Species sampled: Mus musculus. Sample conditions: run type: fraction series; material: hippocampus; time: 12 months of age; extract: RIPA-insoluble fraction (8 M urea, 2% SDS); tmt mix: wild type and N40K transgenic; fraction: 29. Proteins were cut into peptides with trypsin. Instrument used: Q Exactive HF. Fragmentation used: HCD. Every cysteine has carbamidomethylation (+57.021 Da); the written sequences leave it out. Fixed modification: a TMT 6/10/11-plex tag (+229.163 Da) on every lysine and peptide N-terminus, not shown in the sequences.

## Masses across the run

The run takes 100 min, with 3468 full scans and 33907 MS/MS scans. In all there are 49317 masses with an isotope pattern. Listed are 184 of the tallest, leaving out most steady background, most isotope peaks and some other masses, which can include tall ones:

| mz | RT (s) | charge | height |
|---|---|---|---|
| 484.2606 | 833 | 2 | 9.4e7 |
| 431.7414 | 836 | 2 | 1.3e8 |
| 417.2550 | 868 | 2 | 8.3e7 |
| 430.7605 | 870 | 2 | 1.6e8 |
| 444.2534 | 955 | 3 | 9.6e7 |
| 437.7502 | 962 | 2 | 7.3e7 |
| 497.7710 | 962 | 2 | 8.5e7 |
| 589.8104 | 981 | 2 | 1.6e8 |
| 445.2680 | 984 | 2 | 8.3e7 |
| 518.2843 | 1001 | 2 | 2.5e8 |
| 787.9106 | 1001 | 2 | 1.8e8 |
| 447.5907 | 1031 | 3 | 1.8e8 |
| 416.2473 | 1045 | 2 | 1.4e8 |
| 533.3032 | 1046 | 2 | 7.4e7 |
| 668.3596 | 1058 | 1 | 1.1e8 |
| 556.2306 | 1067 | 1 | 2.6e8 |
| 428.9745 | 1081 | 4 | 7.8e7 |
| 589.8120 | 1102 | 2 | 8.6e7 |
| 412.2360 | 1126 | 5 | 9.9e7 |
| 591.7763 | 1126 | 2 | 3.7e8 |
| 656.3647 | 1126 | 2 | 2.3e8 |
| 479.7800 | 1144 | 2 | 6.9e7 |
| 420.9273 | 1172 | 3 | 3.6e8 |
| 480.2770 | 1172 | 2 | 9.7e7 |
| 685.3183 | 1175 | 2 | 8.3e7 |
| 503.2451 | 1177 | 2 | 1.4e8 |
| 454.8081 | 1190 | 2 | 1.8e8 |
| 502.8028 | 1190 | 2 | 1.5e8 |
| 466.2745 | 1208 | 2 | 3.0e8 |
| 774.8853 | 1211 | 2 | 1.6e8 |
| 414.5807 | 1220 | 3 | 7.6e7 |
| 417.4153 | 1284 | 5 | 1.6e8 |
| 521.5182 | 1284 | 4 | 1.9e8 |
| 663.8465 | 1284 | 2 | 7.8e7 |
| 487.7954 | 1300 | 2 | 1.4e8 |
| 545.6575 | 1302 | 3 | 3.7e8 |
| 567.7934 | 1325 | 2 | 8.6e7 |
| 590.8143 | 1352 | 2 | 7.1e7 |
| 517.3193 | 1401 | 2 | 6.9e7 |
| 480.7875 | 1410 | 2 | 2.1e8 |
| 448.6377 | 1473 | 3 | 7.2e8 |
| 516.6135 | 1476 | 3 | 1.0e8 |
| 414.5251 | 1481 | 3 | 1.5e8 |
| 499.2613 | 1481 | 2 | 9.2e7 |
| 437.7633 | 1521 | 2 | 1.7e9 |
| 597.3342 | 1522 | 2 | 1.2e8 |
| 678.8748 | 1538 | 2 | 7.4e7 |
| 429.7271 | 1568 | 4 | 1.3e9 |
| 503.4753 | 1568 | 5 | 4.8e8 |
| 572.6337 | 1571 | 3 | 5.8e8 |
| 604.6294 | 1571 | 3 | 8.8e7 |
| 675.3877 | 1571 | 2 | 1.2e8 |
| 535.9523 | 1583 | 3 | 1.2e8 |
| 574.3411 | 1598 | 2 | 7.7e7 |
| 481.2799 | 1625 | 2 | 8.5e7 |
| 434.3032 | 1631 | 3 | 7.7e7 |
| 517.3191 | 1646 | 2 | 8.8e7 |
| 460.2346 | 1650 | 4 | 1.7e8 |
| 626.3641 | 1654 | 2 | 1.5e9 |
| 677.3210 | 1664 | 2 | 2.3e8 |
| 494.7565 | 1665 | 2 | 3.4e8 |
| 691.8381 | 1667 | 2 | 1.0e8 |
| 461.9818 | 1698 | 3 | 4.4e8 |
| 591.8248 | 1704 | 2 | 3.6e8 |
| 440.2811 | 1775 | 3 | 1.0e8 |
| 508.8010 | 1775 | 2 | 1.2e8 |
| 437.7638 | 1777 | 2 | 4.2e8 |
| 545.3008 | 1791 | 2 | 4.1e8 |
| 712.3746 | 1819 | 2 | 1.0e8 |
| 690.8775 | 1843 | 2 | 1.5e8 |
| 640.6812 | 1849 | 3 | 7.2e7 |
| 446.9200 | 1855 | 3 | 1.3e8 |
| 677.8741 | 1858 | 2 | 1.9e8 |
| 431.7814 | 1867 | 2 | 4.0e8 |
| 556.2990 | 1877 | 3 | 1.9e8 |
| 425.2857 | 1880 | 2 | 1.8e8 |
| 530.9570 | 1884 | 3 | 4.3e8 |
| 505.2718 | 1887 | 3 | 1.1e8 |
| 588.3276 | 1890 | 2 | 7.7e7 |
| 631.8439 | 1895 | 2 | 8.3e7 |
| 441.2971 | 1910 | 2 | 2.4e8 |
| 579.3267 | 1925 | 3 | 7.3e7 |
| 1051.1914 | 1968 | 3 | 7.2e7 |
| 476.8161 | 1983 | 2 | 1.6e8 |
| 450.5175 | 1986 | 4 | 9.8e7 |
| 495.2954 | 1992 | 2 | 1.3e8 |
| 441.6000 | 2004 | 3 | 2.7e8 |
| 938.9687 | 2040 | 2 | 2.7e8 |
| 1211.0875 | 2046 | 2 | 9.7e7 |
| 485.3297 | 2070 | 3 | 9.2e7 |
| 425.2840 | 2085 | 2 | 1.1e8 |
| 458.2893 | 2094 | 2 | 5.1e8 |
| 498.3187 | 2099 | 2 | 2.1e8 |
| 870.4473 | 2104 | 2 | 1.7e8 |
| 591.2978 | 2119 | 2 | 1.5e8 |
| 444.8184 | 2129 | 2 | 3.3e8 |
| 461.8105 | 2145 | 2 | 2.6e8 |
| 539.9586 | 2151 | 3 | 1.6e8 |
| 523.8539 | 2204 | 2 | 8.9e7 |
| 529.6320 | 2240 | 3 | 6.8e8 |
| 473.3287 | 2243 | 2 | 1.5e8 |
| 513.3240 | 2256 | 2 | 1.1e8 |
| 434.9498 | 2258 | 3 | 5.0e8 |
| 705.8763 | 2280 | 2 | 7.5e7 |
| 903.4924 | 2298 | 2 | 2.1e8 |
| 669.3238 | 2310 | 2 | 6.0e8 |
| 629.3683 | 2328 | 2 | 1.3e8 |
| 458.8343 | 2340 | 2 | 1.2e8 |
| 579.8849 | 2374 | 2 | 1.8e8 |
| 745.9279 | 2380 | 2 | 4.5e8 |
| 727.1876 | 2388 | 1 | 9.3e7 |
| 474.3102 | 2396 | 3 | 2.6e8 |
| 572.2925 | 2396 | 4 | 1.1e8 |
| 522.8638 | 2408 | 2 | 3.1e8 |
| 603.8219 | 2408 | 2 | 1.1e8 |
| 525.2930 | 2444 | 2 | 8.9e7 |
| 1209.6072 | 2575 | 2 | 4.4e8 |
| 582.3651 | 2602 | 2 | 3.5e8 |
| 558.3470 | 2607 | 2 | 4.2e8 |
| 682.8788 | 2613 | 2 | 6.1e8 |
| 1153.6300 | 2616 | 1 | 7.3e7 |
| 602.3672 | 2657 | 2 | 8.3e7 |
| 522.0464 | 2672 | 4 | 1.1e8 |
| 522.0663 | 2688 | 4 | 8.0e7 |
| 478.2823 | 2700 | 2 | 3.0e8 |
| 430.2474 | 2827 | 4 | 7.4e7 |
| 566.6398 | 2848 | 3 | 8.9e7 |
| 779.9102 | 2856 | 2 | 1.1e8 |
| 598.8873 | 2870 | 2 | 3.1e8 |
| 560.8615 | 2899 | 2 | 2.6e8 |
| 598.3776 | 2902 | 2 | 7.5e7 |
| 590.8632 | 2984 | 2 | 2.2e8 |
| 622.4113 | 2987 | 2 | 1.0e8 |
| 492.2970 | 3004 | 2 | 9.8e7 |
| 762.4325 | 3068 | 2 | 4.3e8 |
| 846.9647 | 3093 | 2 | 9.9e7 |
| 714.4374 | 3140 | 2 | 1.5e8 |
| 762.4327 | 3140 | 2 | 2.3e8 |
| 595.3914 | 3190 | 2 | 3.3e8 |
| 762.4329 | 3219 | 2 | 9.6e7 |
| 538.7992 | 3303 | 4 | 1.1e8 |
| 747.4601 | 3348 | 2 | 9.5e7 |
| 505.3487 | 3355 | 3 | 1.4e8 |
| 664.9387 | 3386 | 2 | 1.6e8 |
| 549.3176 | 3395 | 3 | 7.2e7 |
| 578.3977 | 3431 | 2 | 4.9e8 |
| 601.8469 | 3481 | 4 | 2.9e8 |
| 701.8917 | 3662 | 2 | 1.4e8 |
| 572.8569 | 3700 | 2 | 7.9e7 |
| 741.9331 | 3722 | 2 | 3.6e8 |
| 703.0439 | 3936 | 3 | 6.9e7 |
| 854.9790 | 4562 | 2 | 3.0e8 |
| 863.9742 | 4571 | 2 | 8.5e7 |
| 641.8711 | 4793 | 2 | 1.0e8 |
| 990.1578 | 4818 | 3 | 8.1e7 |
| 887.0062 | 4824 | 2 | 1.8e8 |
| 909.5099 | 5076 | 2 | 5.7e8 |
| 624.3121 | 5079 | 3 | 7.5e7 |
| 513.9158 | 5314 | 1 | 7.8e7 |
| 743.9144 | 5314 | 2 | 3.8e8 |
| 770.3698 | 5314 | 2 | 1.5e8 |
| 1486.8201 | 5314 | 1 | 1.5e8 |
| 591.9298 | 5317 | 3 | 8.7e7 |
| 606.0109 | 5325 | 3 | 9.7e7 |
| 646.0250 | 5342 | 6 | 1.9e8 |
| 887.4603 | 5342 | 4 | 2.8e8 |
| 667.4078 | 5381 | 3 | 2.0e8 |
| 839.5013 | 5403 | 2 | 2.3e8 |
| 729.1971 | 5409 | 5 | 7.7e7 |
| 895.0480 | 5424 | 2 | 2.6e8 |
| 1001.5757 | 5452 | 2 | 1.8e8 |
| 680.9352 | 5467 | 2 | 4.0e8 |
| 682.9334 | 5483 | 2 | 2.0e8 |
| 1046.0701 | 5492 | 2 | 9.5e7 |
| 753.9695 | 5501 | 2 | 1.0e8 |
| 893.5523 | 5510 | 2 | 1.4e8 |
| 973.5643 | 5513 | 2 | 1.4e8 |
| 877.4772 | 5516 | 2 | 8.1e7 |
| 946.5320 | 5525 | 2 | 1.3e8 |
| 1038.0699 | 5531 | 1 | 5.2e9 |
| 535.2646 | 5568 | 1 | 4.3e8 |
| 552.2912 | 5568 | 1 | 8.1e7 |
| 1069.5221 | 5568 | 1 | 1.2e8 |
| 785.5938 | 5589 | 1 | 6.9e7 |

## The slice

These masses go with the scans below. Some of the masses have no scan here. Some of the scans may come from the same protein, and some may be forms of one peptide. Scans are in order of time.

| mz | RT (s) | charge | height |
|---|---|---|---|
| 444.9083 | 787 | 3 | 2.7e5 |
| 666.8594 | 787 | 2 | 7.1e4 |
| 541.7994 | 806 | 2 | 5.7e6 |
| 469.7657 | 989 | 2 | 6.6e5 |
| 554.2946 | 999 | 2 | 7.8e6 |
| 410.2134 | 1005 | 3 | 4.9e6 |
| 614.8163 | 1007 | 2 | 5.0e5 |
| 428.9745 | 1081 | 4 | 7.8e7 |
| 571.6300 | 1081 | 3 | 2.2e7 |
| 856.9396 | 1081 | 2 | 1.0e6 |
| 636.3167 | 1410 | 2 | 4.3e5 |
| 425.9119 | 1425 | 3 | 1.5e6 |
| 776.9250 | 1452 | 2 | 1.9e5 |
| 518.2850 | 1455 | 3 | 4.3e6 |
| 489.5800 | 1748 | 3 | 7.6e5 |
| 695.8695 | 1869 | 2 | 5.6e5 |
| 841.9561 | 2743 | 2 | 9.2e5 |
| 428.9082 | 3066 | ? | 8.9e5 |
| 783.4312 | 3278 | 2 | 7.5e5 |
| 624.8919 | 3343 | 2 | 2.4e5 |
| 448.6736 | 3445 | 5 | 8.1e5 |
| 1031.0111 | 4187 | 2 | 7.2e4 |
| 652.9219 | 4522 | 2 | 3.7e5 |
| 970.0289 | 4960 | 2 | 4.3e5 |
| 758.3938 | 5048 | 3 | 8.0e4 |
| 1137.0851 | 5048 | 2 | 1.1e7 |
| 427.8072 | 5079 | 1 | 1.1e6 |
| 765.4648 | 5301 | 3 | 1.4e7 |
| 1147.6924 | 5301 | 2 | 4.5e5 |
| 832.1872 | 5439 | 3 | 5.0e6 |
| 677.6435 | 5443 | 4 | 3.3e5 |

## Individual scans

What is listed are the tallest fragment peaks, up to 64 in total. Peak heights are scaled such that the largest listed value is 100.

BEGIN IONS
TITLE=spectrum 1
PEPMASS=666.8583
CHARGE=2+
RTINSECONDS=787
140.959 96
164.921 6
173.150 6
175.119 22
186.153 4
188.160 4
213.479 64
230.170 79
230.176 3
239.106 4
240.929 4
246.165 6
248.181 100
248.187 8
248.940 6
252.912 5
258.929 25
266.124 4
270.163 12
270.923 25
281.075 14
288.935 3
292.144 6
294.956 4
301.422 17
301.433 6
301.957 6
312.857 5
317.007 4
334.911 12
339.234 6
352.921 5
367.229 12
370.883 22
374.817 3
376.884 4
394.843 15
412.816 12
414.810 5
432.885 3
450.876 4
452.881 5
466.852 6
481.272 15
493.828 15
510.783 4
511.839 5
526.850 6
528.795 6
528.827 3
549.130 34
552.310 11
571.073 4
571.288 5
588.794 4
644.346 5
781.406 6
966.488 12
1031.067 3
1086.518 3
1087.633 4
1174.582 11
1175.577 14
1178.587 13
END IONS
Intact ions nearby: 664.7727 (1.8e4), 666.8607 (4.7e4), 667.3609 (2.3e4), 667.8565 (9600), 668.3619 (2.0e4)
Fragment ions: 175.12 is y1 +R, 644.35 is y7, 781.41 is y8 +H, 966.49 is y10 +NA, 367.23 is b1 +H, 481.27 is b2 +N, 552.31 is b3 +A, 571.29 is b10-NH3(2+), 339.23 is a1, 230.17 is cleaved tag
Best match: HNAHGAGNGLR
Conf.: 0.90

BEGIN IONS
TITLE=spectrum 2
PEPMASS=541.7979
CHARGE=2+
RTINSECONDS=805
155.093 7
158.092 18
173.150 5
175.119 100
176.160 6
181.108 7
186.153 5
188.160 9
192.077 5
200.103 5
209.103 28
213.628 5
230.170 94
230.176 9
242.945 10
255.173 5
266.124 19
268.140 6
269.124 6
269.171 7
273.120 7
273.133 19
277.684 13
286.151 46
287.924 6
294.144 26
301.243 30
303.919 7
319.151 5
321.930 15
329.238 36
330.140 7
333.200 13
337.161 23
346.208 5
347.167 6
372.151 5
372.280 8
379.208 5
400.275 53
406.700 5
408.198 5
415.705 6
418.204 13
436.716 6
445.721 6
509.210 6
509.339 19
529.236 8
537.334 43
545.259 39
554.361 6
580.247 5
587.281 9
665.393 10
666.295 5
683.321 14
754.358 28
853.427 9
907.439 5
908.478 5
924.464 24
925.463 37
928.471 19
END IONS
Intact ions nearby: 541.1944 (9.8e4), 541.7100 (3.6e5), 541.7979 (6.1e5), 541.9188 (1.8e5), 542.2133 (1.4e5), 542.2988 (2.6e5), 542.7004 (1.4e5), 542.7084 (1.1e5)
Fragment ions: 175.12 is y1 +R, 347.17 is y3 +GD, 418.20 is y4 +A, 683.32 is y6 +HQ, 754.36 is y7 +A, 329.24 is b1 +V, 400.28 is b2 +A, 537.33 is b3 +H, 665.39 is b4 +Q, 333.20 is b4(2+), 908.48 is b7 +AGD, 158.09 is y1-NH3, 273.12 is y2-NH3, 330.14 is y3-NH3, 529.24 is y5-NH3, 666.30 is y6-NH3, 301.24 is a1, 372.28 is a2, 509.34 is a3, 181.11 is AH-CO internal, 200.10 is QA internal, 209.10 is AH internal, 266.12 is HQ internal, 337.16 is AHQ internal, 372.15 is QAGD internal, 408.20 is AHQA internal, 230.17 is cleaved tag
Best match: VAHQAGDR
Conf.: 0.99

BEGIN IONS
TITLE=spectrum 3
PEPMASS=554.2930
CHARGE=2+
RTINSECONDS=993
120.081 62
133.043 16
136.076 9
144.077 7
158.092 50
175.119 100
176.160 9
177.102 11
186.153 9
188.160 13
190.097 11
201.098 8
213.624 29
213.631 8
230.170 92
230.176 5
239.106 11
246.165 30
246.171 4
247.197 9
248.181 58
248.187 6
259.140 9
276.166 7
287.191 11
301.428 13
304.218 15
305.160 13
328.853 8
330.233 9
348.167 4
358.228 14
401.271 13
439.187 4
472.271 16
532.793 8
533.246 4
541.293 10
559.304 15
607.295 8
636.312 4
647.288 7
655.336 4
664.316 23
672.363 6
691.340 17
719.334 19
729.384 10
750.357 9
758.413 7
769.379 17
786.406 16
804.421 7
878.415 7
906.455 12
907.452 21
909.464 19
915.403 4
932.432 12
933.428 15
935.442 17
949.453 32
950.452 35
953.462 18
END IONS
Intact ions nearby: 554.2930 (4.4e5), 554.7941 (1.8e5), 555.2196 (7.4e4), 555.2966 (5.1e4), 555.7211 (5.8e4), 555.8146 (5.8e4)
Fragment ions: 175.12 is y1 +R, 276.17 is y2 +T, 636.31 is y5 +SCL, 750.36 is y6 +N, 358.23 is b1 +Q, 472.27 is b2 +N, 559.30 is b3 +S, 719.33 is b4 +C, 158.09 is y1-NH3, 259.14 is y2-NH3, 541.29 is b3-H2O, 330.23 is a1, 691.34 is a4, 133.04 is imm(C(cam)), 230.17 is cleaved tag
Best match: QNSCLTR
Conf.: 0.99

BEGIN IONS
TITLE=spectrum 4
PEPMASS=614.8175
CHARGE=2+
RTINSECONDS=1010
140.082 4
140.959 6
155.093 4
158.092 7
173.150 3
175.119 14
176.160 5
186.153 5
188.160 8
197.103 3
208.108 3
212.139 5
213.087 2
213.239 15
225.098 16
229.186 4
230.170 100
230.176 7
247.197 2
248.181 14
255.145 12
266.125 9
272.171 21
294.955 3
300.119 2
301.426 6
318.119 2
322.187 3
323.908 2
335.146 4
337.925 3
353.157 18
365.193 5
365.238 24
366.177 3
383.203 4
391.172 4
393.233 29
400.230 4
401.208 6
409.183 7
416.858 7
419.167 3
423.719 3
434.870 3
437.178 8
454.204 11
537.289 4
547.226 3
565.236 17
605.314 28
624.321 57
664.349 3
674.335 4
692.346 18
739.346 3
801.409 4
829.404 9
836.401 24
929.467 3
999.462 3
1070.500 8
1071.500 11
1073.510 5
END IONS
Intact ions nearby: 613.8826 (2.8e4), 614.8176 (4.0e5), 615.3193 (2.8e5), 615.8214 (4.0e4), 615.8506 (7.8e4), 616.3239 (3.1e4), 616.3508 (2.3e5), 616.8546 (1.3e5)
Fragment ions: 175.12 is y1 +R, 272.17 is y2 +P, 400.23 is y3 +Q, 537.29 is y4 +H, 624.32 is y5 +S, 739.35 is y6 +D, 836.40 is y7 +P, 393.23 is b1 +Y, 605.31 is b3 +PD, 692.35 is b4 +S, 829.40 is b5 +H, 158.09 is y1-NH3, 255.15 is y2-NH3, 383.20 is y3-NH3, 674.34 is b4-H2O, 365.24 is a1, 664.35 is a4, 801.41 is a5, 197.10 is SH-CO internal, 213.09 is PD internal, 225.10 is SH internal, 266.13 is HQ internal, 300.12 is PDS internal, 335.15 is SHQ-H2O internal, 353.16 is SHQ internal, 437.18 is PDSH internal, 565.24 is PDSHQ internal, 230.17 is cleaved tag
Best match: YPDSHQPR
Conf.: 0.99

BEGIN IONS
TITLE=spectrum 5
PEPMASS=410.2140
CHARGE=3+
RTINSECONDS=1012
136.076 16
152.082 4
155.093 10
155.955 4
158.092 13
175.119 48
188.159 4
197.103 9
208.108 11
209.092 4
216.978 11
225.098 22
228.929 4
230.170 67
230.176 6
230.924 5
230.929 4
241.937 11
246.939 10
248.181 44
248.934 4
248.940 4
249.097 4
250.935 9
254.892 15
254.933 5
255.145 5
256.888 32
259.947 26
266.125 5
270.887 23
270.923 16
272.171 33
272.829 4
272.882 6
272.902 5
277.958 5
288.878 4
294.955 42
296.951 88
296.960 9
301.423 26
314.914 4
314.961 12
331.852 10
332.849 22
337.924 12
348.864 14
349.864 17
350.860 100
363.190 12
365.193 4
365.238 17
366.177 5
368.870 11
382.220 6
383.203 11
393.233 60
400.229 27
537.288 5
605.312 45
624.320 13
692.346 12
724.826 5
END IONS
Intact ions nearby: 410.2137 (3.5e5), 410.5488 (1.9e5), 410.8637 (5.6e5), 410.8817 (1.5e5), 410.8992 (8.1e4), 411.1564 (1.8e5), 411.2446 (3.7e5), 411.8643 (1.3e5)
The same neutral mass as scan 4, in a different charge state and at about the same time. Recurring here: scan 4's b1, b3, b4, y1, y2, y3, y4 and y5.
Fragment ions: 175.12 is y1 +R, 272.17 is y2 +P, 400.23 is y3 +Q, 537.29 is y4 +H, 624.32 is y5 +S, 393.23 is b1 +Y, 605.31 is b3 +PD, 692.35 is b4 +S, 158.09 is y1-NH3, 255.15 is y2-NH3, 382.22 is y3-H2O, 383.20 is y3-NH3, 365.24 is a1, 136.08 is imm(Y), 230.17 is cleaved tag
Best match: YPDSHQPR
Conf.: 0.99

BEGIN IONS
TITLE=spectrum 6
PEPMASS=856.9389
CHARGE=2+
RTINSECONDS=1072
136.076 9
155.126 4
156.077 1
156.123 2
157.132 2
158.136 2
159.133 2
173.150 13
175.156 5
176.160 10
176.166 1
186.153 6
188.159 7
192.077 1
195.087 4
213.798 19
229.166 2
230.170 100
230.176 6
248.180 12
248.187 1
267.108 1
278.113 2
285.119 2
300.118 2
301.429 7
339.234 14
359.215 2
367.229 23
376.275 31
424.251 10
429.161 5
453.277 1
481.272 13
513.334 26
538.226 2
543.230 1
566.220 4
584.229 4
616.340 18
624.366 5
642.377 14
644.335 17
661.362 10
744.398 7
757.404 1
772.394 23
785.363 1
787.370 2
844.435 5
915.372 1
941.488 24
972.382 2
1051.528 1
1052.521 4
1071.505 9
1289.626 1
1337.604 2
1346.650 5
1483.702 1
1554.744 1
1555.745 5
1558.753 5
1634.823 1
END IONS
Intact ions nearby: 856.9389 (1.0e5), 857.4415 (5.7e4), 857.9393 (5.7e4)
Fragment ions: 376.28 is y1 +K, 513.33 is y2 +H, 642.38 is y3 +E, 757.40 is y4 +D, 844.44 is y5 +S, 941.49 is y6 +P, 1289.63 is y9 +GYQ, 1346.65 is y10 +G, 367.23 is b1 +H, 424.25 is b2 +G, 481.27 is b3 +G, 644.34 is b4 +Y, 772.39 is b5 +Q, 1071.51 is b8 +PSD, 1337.60 is b10 +EH, 624.37 is y3-H2O, 1051.53 is y7-H2O, 1052.52 is y7-NH3, 339.23 is a1, 453.28 is a3, 616.34 is a4, 744.40 is a5, 267.11 is EH internal, 278.11 is GGY internal, 300.12 is PSD internal, 429.16 is PSDE internal, 566.22 is PSDEH internal, 136.08 is imm(Y), 230.17 is cleaved tag
Best match: HGGYQPSDEHK
Conf.: 0.99

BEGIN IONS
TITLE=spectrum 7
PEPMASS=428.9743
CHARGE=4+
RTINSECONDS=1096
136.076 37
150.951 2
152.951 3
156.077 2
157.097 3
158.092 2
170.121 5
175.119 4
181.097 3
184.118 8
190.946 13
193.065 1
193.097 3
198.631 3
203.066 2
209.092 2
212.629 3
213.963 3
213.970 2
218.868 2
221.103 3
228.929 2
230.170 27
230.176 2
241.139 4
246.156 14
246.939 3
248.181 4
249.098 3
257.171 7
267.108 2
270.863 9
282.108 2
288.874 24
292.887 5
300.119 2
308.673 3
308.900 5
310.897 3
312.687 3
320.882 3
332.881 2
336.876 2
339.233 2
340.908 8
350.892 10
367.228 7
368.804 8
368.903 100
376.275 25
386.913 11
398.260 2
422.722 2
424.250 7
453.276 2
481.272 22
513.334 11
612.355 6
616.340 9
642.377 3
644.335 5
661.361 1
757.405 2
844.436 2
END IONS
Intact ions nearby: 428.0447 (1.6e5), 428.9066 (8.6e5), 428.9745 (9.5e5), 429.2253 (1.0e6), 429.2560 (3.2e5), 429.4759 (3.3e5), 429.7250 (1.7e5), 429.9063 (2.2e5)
The same neutral mass as scan 6, in a different charge state and at about the same time. Shared peaks include that scan's b2, b3, b4, y1, y2, y3, y4 and y5.
Fragment ions: 376.28 is y1 +K, 513.33 is y2 +H, 257.17 is y2(2+), 642.38 is y3 +E, 757.41 is y4 +D, 844.44 is y5 +S, 422.72 is y5(2+), 367.23 is b1 +H, 184.12 is b1(2+), 424.25 is b2 +G, 212.63 is b2(2+), 481.27 is b3 +G, 241.14 is b3(2+), 644.34 is b4 +Y, 312.69 is y3-H2O(2+), 339.23 is a1, 453.28 is a3, 616.34 is a4, 282.11 is PSD-H2O internal, 300.12 is PSD internal, 136.08 is imm(Y), 230.17 is cleaved tag
Best match: HGGYQPSDEHK
Conf.: 0.99

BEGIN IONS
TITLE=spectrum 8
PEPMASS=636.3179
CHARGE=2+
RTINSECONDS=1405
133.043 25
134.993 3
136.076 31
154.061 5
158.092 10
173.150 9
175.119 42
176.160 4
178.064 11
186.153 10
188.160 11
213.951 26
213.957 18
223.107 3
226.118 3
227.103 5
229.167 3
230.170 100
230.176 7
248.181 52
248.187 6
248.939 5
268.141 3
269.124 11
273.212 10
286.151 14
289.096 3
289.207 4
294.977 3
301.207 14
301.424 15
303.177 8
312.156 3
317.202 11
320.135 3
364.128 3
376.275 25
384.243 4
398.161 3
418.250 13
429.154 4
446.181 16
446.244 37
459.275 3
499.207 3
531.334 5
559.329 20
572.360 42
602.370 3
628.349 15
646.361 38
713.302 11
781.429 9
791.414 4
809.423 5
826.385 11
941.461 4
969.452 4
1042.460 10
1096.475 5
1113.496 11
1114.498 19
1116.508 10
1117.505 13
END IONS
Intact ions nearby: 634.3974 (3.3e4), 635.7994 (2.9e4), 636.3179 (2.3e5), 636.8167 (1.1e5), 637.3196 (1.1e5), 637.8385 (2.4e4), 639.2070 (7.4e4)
Fragment ions: 175.12 is y1 +R, 303.18 is y2 +Q, 713.30 is y5 +SYC, 826.39 is y6 +I, 317.20 is b1 +S, 446.24 is b2 +E, 559.33 is b3 +I, 646.36 is b4 +S, 809.42 is b5 +Y, 969.45 is b6 +C, 158.09 is y1-NH3, 286.15 is y2-NH3, 446.18 is y3-NH3, 628.35 is b4-H2O, 791.41 is b5-H2O, 289.21 is a1, 418.25 is a2, 531.33 is a3, 781.43 is a5, 941.46 is a6, 133.04 is imm(C(cam)), 136.08 is imm(Y), 230.17 is cleaved tag
Best match: SEISYCQR
Conf.: 0.99

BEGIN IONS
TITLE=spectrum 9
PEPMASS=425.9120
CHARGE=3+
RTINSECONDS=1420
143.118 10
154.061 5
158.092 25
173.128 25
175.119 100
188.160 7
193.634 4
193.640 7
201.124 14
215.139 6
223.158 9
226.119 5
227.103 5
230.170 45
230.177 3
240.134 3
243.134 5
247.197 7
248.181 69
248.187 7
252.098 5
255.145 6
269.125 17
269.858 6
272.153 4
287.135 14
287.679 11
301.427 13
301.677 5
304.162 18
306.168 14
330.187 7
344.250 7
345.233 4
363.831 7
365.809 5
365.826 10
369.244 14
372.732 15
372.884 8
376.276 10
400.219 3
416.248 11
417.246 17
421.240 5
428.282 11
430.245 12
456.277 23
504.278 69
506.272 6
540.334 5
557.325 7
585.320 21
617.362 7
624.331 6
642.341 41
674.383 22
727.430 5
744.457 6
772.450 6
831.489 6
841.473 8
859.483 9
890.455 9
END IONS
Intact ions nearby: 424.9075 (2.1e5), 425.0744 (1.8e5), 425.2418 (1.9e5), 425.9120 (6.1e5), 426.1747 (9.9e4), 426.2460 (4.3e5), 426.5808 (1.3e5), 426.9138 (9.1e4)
Fragment ions: 175.12 is y1 +R, 304.16 is y2 +E, 417.25 is y3 +L, 504.28 is y4 +S, 617.36 is y5 +L, 674.38 is y6 +G, 890.46 is y8 +SE, 193.64 is b1(2+) +R, 301.68 is b3(2+) +SE, 330.19 is b4(2+) +G, 772.45 is b5 +L, 859.48 is b6 +S, 430.25 is b6(2+), 158.09 is y1-NH3, 287.14 is y2-NH3, 400.22 is y3-NH3, 456.28 is b2-NH3, 585.32 is b3-NH3, 642.34 is b4-NH3, 841.47 is b6-H2O, 421.24 is b6-H2O(2+), 744.46 is a5, 831.49 is a6, 173.13 is LS-CO internal, 201.12 is LS internal, 215.14 is LE-CO internal, 243.13 is LE internal, 230.17 is cleaved tag
Best match: RSEGLSLER
Conf.: 0.99

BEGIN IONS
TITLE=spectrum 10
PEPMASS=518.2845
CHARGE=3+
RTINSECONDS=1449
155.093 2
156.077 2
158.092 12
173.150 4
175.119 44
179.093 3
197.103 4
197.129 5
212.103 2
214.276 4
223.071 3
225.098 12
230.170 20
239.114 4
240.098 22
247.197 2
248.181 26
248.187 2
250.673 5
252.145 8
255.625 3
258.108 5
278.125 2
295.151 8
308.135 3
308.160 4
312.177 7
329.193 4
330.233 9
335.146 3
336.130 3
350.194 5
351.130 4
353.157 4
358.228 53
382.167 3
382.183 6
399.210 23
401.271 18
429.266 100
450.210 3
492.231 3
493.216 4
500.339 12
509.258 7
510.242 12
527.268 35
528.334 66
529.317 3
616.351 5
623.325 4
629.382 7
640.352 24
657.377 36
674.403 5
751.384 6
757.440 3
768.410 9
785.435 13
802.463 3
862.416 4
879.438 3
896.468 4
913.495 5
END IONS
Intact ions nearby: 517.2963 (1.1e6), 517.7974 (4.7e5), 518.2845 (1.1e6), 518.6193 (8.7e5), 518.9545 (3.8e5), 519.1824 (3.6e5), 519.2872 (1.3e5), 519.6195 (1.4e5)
Fragment ions: 175.12 is y1 +R, 312.18 is y2 +H, 399.21 is y3 +S, 527.27 is y4 +Q, 640.35 is y5 +I, 768.41 is y6 +Q, 896.47 is y7 +Q, 358.23 is b1 +Q, 429.27 is b2 +A, 528.33 is b3 +V, 657.38 is b4 +E, 785.44 is b5 +Q, 913.50 is b6 +Q, 158.09 is y1-NH3, 295.15 is y2-NH3, 382.18 is y3-NH3, 509.26 is y4-H2O, 510.24 is y4-NH3, 255.63 is y4-NH3(2+), 623.33 is y5-NH3, 751.38 is y6-NH3, 879.44 is y7-NH3, 330.23 is a1, 401.27 is a2, 500.34 is a3, 629.38 is a4, 757.44 is a5, 197.10 is SH-CO internal, 225.10 is SH internal, 240.10 is EQ-H2O internal, 258.11 is EQ internal, 335.15 is QSH-H2O internal, 353.16 is QSH internal, 230.17 is cleaved tag
Best match: QAVEQQIQSHR
Conf.: 0.99

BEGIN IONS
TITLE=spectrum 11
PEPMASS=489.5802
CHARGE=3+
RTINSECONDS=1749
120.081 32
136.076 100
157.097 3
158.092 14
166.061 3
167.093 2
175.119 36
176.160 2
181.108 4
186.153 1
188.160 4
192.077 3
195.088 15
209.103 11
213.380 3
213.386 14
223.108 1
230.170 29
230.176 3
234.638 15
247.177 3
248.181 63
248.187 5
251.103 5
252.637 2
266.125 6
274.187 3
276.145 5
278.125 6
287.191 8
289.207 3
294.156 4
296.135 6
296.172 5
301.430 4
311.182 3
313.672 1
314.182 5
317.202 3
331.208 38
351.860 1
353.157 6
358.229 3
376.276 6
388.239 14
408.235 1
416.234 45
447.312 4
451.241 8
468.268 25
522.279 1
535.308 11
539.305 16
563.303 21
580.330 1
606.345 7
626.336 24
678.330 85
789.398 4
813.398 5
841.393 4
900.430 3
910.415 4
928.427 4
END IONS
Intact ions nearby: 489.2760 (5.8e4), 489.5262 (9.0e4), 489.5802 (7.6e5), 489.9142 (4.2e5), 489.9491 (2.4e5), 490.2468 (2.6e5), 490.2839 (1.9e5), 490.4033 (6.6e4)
Fragment ions: 175.12 is y1 +R, 274.19 is y2 +V, 331.21 is y3 +G, 468.27 is y4 +H, 234.64 is y4(2+), 539.31 is y5 +A, 626.34 is y6 +S, 313.67 is y6(2+), 789.40 is y7 +Y, 287.19 is b1 +G, 416.23 is b2 +E, 563.30 is b3 +F, 678.33 is b4 +D, 841.39 is b5 +Y, 928.43 is b6 +S, 158.09 is y1-NH3, 314.18 is y3-NH3, 451.24 is y4-NH3, 522.28 is y5-NH3, 910.42 is b6-H2O, 388.24 is a2, 535.31 is a3, 813.40 is a5, 900.43 is a6, 157.10 is GV internal, 167.09 is HG-CO internal, 181.11 is AH-CO internal, 195.09 is HG internal, 209.10 is AH internal, 223.11 is YS-CO internal, 251.10 is YS internal, 266.13 is AHG internal, 278.13 is SAH-H2O internal, 294.16 is HGV internal, 296.14 is SAH internal, 353.16 is SAHG internal, 120.08 is imm(F), 136.08 is imm(Y), 230.17 is cleaved tag
Best match: GEFDYSAHGVR
Conf.: 0.99

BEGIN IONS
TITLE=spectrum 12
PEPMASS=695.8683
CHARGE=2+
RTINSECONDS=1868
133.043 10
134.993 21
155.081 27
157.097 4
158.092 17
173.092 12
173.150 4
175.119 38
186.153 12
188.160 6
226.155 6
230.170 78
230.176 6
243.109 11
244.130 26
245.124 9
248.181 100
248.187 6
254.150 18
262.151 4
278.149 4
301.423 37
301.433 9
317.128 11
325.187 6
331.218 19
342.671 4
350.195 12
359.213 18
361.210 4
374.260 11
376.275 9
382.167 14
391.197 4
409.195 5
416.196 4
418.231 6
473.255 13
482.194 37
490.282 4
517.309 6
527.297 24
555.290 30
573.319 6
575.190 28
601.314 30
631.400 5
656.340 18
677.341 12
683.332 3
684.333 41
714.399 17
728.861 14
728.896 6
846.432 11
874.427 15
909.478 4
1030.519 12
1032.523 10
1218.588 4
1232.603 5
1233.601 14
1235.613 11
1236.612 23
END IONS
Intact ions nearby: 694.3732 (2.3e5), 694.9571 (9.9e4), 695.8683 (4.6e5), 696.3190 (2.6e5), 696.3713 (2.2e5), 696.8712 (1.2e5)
Fragment ions: 175.12 is y1 +R, 262.15 is y2 +S, 517.31 is y5 +VGV, 677.34 is y6 +C, 1032.52 is y9 +NQI, 359.21 is b1 +E, 473.26 is b2 +N, 601.31 is b3 +Q, 714.40 is b4 +I, 874.43 is b5 +C, 1030.52 is b7 +VG, 158.09 is y1-NH3, 245.12 is y2-NH3, 331.22 is a1, 573.32 is a3, 846.43 is a5, 244.13 is GVS internal, 317.13 is CVG internal, 416.20 is CVGV internal, 133.04 is imm(C(cam)), 230.17 is cleaved tag
Best match: ENQICVGVSR
Conf.: 0.99

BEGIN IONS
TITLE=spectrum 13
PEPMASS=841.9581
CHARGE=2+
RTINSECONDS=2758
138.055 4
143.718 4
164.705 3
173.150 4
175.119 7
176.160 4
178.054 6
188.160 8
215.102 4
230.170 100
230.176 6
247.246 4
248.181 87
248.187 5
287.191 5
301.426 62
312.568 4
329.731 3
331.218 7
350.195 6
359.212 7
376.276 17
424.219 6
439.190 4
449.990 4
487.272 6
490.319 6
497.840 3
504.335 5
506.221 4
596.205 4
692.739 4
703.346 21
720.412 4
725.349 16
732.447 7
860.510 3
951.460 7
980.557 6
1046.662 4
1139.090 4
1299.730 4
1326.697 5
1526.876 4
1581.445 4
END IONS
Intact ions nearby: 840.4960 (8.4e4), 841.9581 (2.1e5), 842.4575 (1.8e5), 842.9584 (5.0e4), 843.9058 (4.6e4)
Fragment ions: 376.28 is y1 +K, 504.34 is y2 +Q, 720.41 is y4 +SE, 980.56 is y6 +IF, 359.21 is b1 +E, 487.27 is b2 +Q, 703.35 is b4 +TD, 331.22 is a1, 230.17 is cleaved tag
Best match: EQTDIFSEQK
Conf.: 0.85

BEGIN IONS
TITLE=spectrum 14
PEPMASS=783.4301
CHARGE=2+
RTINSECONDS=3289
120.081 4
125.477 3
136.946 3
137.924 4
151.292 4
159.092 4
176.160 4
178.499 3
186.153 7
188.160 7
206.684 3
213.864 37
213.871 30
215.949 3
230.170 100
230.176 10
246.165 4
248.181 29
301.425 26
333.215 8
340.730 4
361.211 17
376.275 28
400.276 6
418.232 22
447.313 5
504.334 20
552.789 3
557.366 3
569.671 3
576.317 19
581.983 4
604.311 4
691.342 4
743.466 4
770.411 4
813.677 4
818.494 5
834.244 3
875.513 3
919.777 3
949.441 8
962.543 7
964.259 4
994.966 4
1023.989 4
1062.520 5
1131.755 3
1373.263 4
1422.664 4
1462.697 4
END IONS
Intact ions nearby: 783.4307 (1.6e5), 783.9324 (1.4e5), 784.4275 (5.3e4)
Fragment ions: 376.28 is y1 +K, 447.31 is y2 +A, 504.33 is y3 +G, 818.49 is y7, 875.51 is y8 +G, 962.54 is y9 +S, 361.21 is b1 +M, 418.23 is b2 +G, 604.31 is b3 +W, 691.34 is b4 +S, 949.44 is b8, 1062.52 is b9 +L, 333.22 is a1, 576.32 is a3, 159.09 is imm(W), 230.17 is cleaved tag
Best match: MGWSGSGGLGAK
Conf.: 0.99

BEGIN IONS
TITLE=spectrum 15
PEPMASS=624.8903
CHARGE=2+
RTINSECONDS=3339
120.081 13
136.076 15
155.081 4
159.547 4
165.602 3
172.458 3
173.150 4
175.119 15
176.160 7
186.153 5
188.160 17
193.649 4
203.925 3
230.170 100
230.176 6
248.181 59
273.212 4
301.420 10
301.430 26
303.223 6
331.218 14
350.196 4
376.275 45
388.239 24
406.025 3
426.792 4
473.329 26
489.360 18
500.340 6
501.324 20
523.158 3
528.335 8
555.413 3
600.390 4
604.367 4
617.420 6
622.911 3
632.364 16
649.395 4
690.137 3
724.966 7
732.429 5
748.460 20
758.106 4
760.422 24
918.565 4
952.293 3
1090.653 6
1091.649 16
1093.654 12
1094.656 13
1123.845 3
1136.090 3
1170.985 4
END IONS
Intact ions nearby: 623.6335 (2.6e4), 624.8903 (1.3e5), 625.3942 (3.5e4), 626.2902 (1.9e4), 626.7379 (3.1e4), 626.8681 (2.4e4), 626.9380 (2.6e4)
Fragment ions: 376.28 is y1 +K, 489.36 is y2 +L, 617.42 is y3 +Q, 748.46 is y4 +M, 918.57 is y6 +GI, 331.22 is b1 +T, 388.24 is b2 +G, 501.32 is b3 +I, 632.36 is b4 +M, 760.42 is b5 +Q, 600.39 is y3-NH3, 303.22 is a1, 473.33 is a3, 604.37 is a4, 732.43 is a5, 230.17 is cleaved tag
Best match: TGIMQLK
Conf.: 0.99

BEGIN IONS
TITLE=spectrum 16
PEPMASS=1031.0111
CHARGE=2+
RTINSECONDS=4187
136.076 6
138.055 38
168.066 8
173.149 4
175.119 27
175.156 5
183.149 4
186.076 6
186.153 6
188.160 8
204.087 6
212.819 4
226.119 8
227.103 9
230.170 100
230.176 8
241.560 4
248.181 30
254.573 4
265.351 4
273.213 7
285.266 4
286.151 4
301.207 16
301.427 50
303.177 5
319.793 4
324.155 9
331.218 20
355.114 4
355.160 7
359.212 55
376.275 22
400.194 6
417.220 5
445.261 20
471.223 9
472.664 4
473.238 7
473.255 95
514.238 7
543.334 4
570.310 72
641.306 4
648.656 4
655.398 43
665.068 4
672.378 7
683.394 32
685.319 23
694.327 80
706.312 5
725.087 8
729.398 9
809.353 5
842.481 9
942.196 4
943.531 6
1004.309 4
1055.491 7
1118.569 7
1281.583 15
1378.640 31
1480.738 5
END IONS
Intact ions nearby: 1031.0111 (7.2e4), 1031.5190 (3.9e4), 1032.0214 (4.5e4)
Fragment ions: 175.12 is y1 +R, 303.18 is y2 +Q, 417.22 is y3 +N, 694.33 is y5 +YN, 809.35 is y6 +D, 1055.49 is y8 +FV, 1281.58 is y10 +PE, 1378.64 is y11 +P, 359.21 is b1 +E, 473.26 is b2 +N, 570.31 is b3 +P, 683.39 is b4 +L, 286.15 is y2-NH3, 400.19 is y3-NH3, 514.24 is y4-NH3, 331.22 is a1, 445.26 is a2, 655.40 is a4, 227.10 is PE internal, 324.16 is PPE internal, 471.22 is PPEF internal, 473.24 is PEFV internal, 685.32 is PPEFVD internal, 136.08 is imm(Y), 230.17 is cleaved tag
Best match: ENPLPPEFVDYNNQR
Conf.: 0.90

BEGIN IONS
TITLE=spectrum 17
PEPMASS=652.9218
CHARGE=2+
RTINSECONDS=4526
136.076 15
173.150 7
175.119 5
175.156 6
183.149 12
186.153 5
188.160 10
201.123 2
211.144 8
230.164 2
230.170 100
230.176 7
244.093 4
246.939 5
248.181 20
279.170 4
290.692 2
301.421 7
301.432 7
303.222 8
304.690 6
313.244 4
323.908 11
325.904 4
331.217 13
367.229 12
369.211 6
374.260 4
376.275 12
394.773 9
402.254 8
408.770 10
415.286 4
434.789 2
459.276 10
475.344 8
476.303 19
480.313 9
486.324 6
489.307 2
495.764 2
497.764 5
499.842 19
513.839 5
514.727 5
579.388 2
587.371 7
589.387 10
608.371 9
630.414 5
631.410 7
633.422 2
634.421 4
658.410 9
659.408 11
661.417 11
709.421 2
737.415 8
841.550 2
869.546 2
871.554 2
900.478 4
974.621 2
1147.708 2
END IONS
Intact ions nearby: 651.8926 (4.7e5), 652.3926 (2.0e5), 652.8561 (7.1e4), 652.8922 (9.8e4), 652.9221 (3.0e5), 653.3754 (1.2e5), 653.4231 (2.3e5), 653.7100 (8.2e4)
Fragment ions: 279.17 is y2 +LF, 489.31 is y4 +PI, 974.62 is y7 +AGK, 331.22 is b1 +T, 402.25 is b2 +A, 459.28 is b3 +G, 408.77 is b4(2+) +K, 513.84 is b6(2+) +PI, 303.22 is a1, 374.26 is a2, 230.17 is cleaved tag
Best match: TAGKPILF
Conf.: 0.90

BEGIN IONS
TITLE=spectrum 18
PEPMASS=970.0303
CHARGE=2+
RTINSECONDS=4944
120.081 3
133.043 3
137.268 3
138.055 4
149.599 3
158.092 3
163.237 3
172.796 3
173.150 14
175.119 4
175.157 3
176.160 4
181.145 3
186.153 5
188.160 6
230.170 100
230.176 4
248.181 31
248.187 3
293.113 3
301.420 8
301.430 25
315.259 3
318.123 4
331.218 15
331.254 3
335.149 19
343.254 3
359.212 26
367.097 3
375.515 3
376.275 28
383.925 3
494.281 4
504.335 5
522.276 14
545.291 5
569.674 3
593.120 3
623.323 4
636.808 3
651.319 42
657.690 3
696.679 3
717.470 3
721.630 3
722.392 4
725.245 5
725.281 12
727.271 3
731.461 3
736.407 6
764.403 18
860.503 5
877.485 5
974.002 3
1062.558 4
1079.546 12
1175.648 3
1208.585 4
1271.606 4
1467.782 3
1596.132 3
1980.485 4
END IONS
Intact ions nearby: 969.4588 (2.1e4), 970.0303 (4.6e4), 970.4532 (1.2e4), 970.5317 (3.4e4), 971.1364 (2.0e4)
Fragment ions: 376.28 is y1 +K, 504.34 is y2 +Q, 731.46 is y4 +LN, 860.50 is y5 +E, 1062.56 is y7 +SD, 1175.65 is y8 +L, 359.21 is b1 +E, 522.28 is b2 +Y, 651.32 is b3 +E, 764.40 is b4 +L, 877.49 is b5 +L, 1079.55 is b7 +SD, 1208.59 is b8 +E, 331.22 is a1, 494.28 is a2, 623.32 is a3, 736.41 is a4, 230.17 is cleaved tag
Best match: EYELLSDELNQK
Conf.: 0.99

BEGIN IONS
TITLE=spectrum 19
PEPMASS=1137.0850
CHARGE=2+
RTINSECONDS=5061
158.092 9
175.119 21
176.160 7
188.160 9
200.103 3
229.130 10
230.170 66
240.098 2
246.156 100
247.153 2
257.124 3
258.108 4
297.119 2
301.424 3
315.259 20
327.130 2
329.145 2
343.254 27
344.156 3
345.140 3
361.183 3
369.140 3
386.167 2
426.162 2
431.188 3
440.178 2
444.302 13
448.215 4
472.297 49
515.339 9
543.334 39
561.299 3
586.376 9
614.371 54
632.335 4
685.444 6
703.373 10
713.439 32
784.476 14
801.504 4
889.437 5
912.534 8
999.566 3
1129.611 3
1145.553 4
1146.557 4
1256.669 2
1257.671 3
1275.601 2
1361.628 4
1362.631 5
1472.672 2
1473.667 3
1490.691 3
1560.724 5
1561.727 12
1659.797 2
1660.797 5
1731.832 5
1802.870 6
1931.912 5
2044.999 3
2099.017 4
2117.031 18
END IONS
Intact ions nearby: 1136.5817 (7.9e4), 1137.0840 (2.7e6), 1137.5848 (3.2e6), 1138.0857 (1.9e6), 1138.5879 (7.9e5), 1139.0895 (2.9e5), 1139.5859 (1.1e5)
Fragment ions: 175.12 is y1 +R, 246.16 is y2 +A, 361.18 is y3 +D, 448.22 is y4 +S, 561.30 is y5 +L, 632.34 is y6 +A, 703.37 is y7 +A, 889.44 is y9 +GE, 1145.55 is y11 +QQ, 1361.63 is y13 +SE, 1560.72 is y15 +AQ, 1659.80 is y16 +V, 343.25 is b1 +L, 472.30 is b2 +E, 543.33 is b3 +A, 614.37 is b4 +A, 713.44 is b5 +V, 784.48 is b6 +A, 912.53 is b7 +Q, 999.57 is b8 +S, 1256.67 is b10 +EQ, 158.09 is y1-NH3, 229.13 is y2-NH3, 344.16 is y3-NH3, 431.19 is y4-NH3, 1472.67 is y14-NH3, 315.26 is a1, 444.30 is a2, 515.34 is a3, 586.38 is a4, 685.44 is a5, 200.10 is AQ internal, 240.10 is EQ-H2O internal, 257.12 is QQ internal, 258.11 is EQ internal, 327.13 is QSE-H2O internal, 329.15 is GEAA internal, 345.14 is QSE internal, 386.17 is EQQ internal, 230.17 is cleaved tag, 1146.56 is y11 isotope, 1257.67 is b10 isotope, 1362.63 is y13 isotope, 1473.67 is y14-NH3 isotope
Best match: LEAAVAQSEQQGEAALSDAR
Conf.: 0.99

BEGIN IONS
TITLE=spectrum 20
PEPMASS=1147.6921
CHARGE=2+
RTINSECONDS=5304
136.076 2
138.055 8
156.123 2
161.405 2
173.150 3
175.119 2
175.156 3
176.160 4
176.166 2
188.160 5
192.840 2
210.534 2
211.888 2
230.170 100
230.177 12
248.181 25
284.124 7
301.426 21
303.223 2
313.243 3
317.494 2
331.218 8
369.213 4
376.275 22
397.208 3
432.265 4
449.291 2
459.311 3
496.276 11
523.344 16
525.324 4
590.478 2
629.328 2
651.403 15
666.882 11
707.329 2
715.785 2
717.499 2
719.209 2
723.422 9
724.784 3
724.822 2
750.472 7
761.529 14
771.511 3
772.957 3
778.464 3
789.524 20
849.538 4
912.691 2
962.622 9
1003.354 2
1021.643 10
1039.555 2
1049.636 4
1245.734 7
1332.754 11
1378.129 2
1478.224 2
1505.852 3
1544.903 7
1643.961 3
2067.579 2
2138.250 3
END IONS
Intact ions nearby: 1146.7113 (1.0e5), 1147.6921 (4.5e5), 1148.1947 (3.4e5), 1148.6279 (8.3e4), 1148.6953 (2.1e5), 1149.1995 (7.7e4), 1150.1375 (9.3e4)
Fragment ions: 376.28 is y1 +K, 523.34 is y2 +F, 651.40 is y3 +Q, 750.47 is y4 +V, 849.54 is y5 +V, 962.62 is y6 +I, 1245.73 is y9 +PAD, 1505.85 is y11 +PY, 331.22 is b1 +T, 432.27 is b2 +T, 789.52 is b3 +K, 1049.64 is b5 +PY, 1332.75 is b8 +PAD, 666.88 is b8(2+), 723.42 is b9(2+) +I, 1544.90 is b10 +V, 772.96 is b10(2+), 1643.96 is b11 +V, 771.51 is b3-H2O, 303.22 is a1, 761.53 is a3, 1021.64 is a5, 284.12 is PAD internal, 397.21 is PADI internal, 496.28 is PADIV internal, 136.08 is imm(Y), 230.17 is cleaved tag
Best match: TTKPYPADIVVQFK
Conf.: 0.99

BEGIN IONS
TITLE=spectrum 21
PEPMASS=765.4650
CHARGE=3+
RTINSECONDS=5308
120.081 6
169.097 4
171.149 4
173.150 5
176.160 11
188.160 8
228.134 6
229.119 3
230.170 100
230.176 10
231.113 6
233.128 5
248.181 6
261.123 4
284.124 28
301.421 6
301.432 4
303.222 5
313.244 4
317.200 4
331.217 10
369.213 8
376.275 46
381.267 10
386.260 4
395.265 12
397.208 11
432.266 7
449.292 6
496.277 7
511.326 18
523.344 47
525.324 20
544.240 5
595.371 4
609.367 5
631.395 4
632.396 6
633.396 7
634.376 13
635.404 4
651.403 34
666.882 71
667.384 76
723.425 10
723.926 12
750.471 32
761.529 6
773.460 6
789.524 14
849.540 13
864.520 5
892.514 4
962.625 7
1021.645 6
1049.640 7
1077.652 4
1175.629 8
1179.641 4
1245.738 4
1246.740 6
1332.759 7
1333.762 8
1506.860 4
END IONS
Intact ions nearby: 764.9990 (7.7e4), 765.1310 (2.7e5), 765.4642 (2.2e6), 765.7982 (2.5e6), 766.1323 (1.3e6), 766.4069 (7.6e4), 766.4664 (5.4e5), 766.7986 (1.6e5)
The same neutral mass as scan 20, in a different charge state and at about the same time. Recurring here: that scan's b9(2+), y1, y2, y3, y4, y5, y6 and y9.
Fragment ions: 376.28 is y1 +K, 523.34 is y2 +F, 651.40 is y3 +Q, 750.47 is y4 +V, 849.54 is y5 +V, 962.63 is y6 +I, 1077.65 is y7 +D, 1245.74 is y9 +PA, 331.22 is b1 +T, 432.27 is b2 +T, 789.52 is b3 +K, 395.27 is b3(2+), 1049.64 is b5 +PY, 525.32 is b5(2+), 609.37 is b7(2+) +PA, 1332.76 is b8 +D, 666.88 is b8(2+), 723.43 is b9(2+) +I, 633.40 is y3-H2O, 634.38 is y3-NH3, 386.26 is b3-H2O(2+), 303.22 is a1, 761.53 is a3, 1021.65 is a5, 169.10 is PA internal, 228.13 is VQ internal, 229.12 is DI internal, 233.13 is PY-CO internal, 261.12 is PY internal, 284.12 is PAD internal, 397.21 is PADI internal, 496.28 is PADIV internal, 544.24 is PYPAD internal, 120.08 is imm(F), 230.17 is cleaved tag, 667.38 is b8(2+) isotope, 723.93 is b9(2+) isotope, 1246.74 is y9 isotope, 1333.76 is b8 isotope
Best match: TTKPYPADIVVQFK
Conf.: 0.99

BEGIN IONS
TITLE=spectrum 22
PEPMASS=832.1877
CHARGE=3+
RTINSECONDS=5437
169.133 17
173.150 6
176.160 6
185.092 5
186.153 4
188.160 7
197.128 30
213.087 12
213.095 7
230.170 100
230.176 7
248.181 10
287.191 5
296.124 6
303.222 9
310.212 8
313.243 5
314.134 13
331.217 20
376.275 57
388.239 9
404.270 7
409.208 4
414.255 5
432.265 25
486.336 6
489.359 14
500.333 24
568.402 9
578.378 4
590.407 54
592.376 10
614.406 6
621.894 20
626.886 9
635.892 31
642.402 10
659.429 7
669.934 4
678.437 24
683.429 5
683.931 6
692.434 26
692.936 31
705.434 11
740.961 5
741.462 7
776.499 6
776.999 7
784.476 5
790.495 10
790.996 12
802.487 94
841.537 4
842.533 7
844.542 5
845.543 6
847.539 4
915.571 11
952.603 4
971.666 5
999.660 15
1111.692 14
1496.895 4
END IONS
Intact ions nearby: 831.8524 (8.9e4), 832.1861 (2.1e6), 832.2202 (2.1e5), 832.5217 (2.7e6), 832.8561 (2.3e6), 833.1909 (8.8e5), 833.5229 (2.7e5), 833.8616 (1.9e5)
Fragment ions: 376.28 is y1 +K, 489.36 is y2 +I, 590.41 is y3 +T, 705.43 is y4 +D, 802.49 is y5 +P, 915.57 is y6 +I, 1111.69 is y8 +PV, 331.22 is b1 +T, 432.27 is b2 +T, 642.40 is b4 +PL, 999.66 is b5 +K, 500.33 is b5(2+), 592.38 is b7(2+) +PS, 635.89 is b8(2+) +S, 692.43 is b9(2+) +L, 740.96 is b10(2+) +P, 790.50 is b11(2+) +V, 287.19 is y3-NH3(2+), 784.48 is y5-H2O, 414.26 is b2-H2O, 626.89 is b8-H2O(2+), 683.43 is b9-H2O(2+), 303.22 is a1, 404.27 is a2, 614.41 is a4, 971.67 is a5, 169.13 is PV-CO internal, 185.09 is PS internal, 197.13 is PV internal, 213.09 is PD internal, 296.12 is PDT-H2O internal, 310.21 is LPV internal, 314.13 is PDT internal, 568.40 is PLK internal, 230.17 is cleaved tag, 683.93 is b9-H2O(2+) isotope, 692.94 is b9(2+) isotope, 741.46 is b10(2+) isotope, 791.00 is b11(2+) isotope
Best match: TTPLKPSSLPVIPDTIK
Conf.: 0.99

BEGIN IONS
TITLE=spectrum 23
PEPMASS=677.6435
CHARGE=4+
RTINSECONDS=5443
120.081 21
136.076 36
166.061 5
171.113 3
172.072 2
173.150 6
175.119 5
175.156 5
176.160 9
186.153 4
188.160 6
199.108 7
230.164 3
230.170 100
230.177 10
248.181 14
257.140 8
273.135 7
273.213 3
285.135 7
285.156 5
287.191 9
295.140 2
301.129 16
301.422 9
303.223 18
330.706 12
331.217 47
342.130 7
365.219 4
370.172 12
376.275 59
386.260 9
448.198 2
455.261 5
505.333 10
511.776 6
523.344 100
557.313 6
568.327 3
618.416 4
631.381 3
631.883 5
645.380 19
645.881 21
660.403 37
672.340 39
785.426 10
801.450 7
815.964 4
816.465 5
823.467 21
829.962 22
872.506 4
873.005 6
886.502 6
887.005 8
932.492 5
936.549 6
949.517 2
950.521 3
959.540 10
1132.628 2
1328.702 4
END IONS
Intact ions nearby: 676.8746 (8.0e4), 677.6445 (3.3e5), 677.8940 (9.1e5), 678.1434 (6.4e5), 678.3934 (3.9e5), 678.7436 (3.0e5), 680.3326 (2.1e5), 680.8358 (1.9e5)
Fragment ions: 376.28 is y1 +K, 523.34 is y2 +F, 660.40 is y3 +H, 330.71 is y3(2+), 823.47 is y4 +Y, 936.55 is y5 +I, 331.22 is b1 +T, 557.31 is b3 +PE, 672.34 is b4 +D, 785.43 is b5 +I, 932.49 is b6 +F, 645.38 is b7(2+) +K, 801.45 is b10(2+) +PTN, 829.96 is b11(2+) +G, 886.50 is b12(2+) +I, 505.33 is y2-H2O, 303.22 is a1, 171.11 is GI internal, 172.07 is NG internal, 199.11 is PT internal, 257.14 is HF-CO internal, 273.14 is YH-CO internal, 285.14 is HF internal, 285.16 is NGI internal, 301.13 is YH internal, 342.13 is PED internal, 370.17 is PTNG internal, 448.20 is YHF internal, 618.42 is IFK internal, 959.54 is PEDIFK internal, 120.08 is imm(F), 136.08 is imm(Y), 230.17 is cleaved tag, 645.88 is b7(2+) isotope, 887.01 is b12(2+) isotope
Best match: TPEDIFKPTNGIIYHFK
Conf.: 0.99

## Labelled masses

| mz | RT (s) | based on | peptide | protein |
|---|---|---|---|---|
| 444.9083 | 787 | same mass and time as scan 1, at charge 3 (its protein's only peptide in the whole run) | HNAHGAGNGLR | Ppm1b (rests on one peptide) |
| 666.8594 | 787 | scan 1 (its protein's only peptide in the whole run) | HNAHGAGNGLR | Ppm1b (rests on one peptide) |
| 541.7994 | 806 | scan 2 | VAHQAGDR | Mvp |
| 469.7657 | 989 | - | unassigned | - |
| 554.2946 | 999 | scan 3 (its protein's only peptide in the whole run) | QNSCLTR | Zkscan16 (rests on one peptide) |
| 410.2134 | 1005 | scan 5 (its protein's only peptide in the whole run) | YPDSHQPR | Hax1 (rests on one peptide) |
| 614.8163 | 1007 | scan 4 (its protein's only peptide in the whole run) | YPDSHQPR | Hax1 (rests on one peptide) |
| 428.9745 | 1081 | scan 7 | HGGYQPSDEHK | Ckb |
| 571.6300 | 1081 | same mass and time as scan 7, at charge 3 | HGGYQPSDEHK | Ckb |
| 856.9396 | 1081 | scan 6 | HGGYQPSDEHK | Ckb |
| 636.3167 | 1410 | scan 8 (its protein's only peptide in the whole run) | SEISYCQR | Dhx29 (rests on one peptide) |
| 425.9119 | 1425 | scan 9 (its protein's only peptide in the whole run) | RSEGLSLER | Hdgfl2 (rests on one peptide) |
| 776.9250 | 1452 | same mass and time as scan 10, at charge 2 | QAVEQQIQSHR | Kif5b |
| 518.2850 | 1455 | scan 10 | QAVEQQIQSHR | Kif5b |
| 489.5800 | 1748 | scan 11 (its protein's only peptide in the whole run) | GEFDYSAHGVR | Tmem151a (rests on one peptide) |
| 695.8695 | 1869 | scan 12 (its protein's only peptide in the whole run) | ENQICVGVSR | Stac2 (rests on one peptide) |
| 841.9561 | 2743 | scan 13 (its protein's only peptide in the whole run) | EQTDIFSEQK | Mdm4 (rests on one peptide) |
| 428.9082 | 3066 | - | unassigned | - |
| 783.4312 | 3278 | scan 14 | MGWSGSGGLGAK | Cherp |
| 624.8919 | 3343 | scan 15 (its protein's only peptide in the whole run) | TGIMQLK | Phka1 (rests on one peptide) |
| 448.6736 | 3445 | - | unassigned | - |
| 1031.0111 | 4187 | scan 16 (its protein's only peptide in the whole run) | ENPLPPEFVDYNNQR | Tdrd3 (rests on one peptide) |
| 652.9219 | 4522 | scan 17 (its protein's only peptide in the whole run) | TAGKPILF | Cert1 (rests on one peptide) |
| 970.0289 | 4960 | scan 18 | EYELLSDELNQK | Kif5b |
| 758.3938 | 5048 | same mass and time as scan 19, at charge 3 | LEAAVAQSEQQGEAALSDAR | - |
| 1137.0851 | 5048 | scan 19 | LEAAVAQSEQQGEAALSDAR | - |
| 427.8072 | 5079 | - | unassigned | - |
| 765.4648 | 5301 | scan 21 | TTKPYPADIVVQFK | Cntn1 |
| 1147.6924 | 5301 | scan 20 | TTKPYPADIVVQFK | Cntn1 |
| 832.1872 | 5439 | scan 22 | TTPLKPSSLPVIPDTIK | Huwe1 |
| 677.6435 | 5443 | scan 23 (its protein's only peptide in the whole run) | TPEDIFKPTNGIIYHFK | Tnfaip3 (rests on one peptide) |

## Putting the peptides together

- Scans 10 and 18: 2 peptides of Kinesin-1 heavy chain (Kif5b, Q61768). These scans cover residues 515-526 and 699-709 of its 963 residues.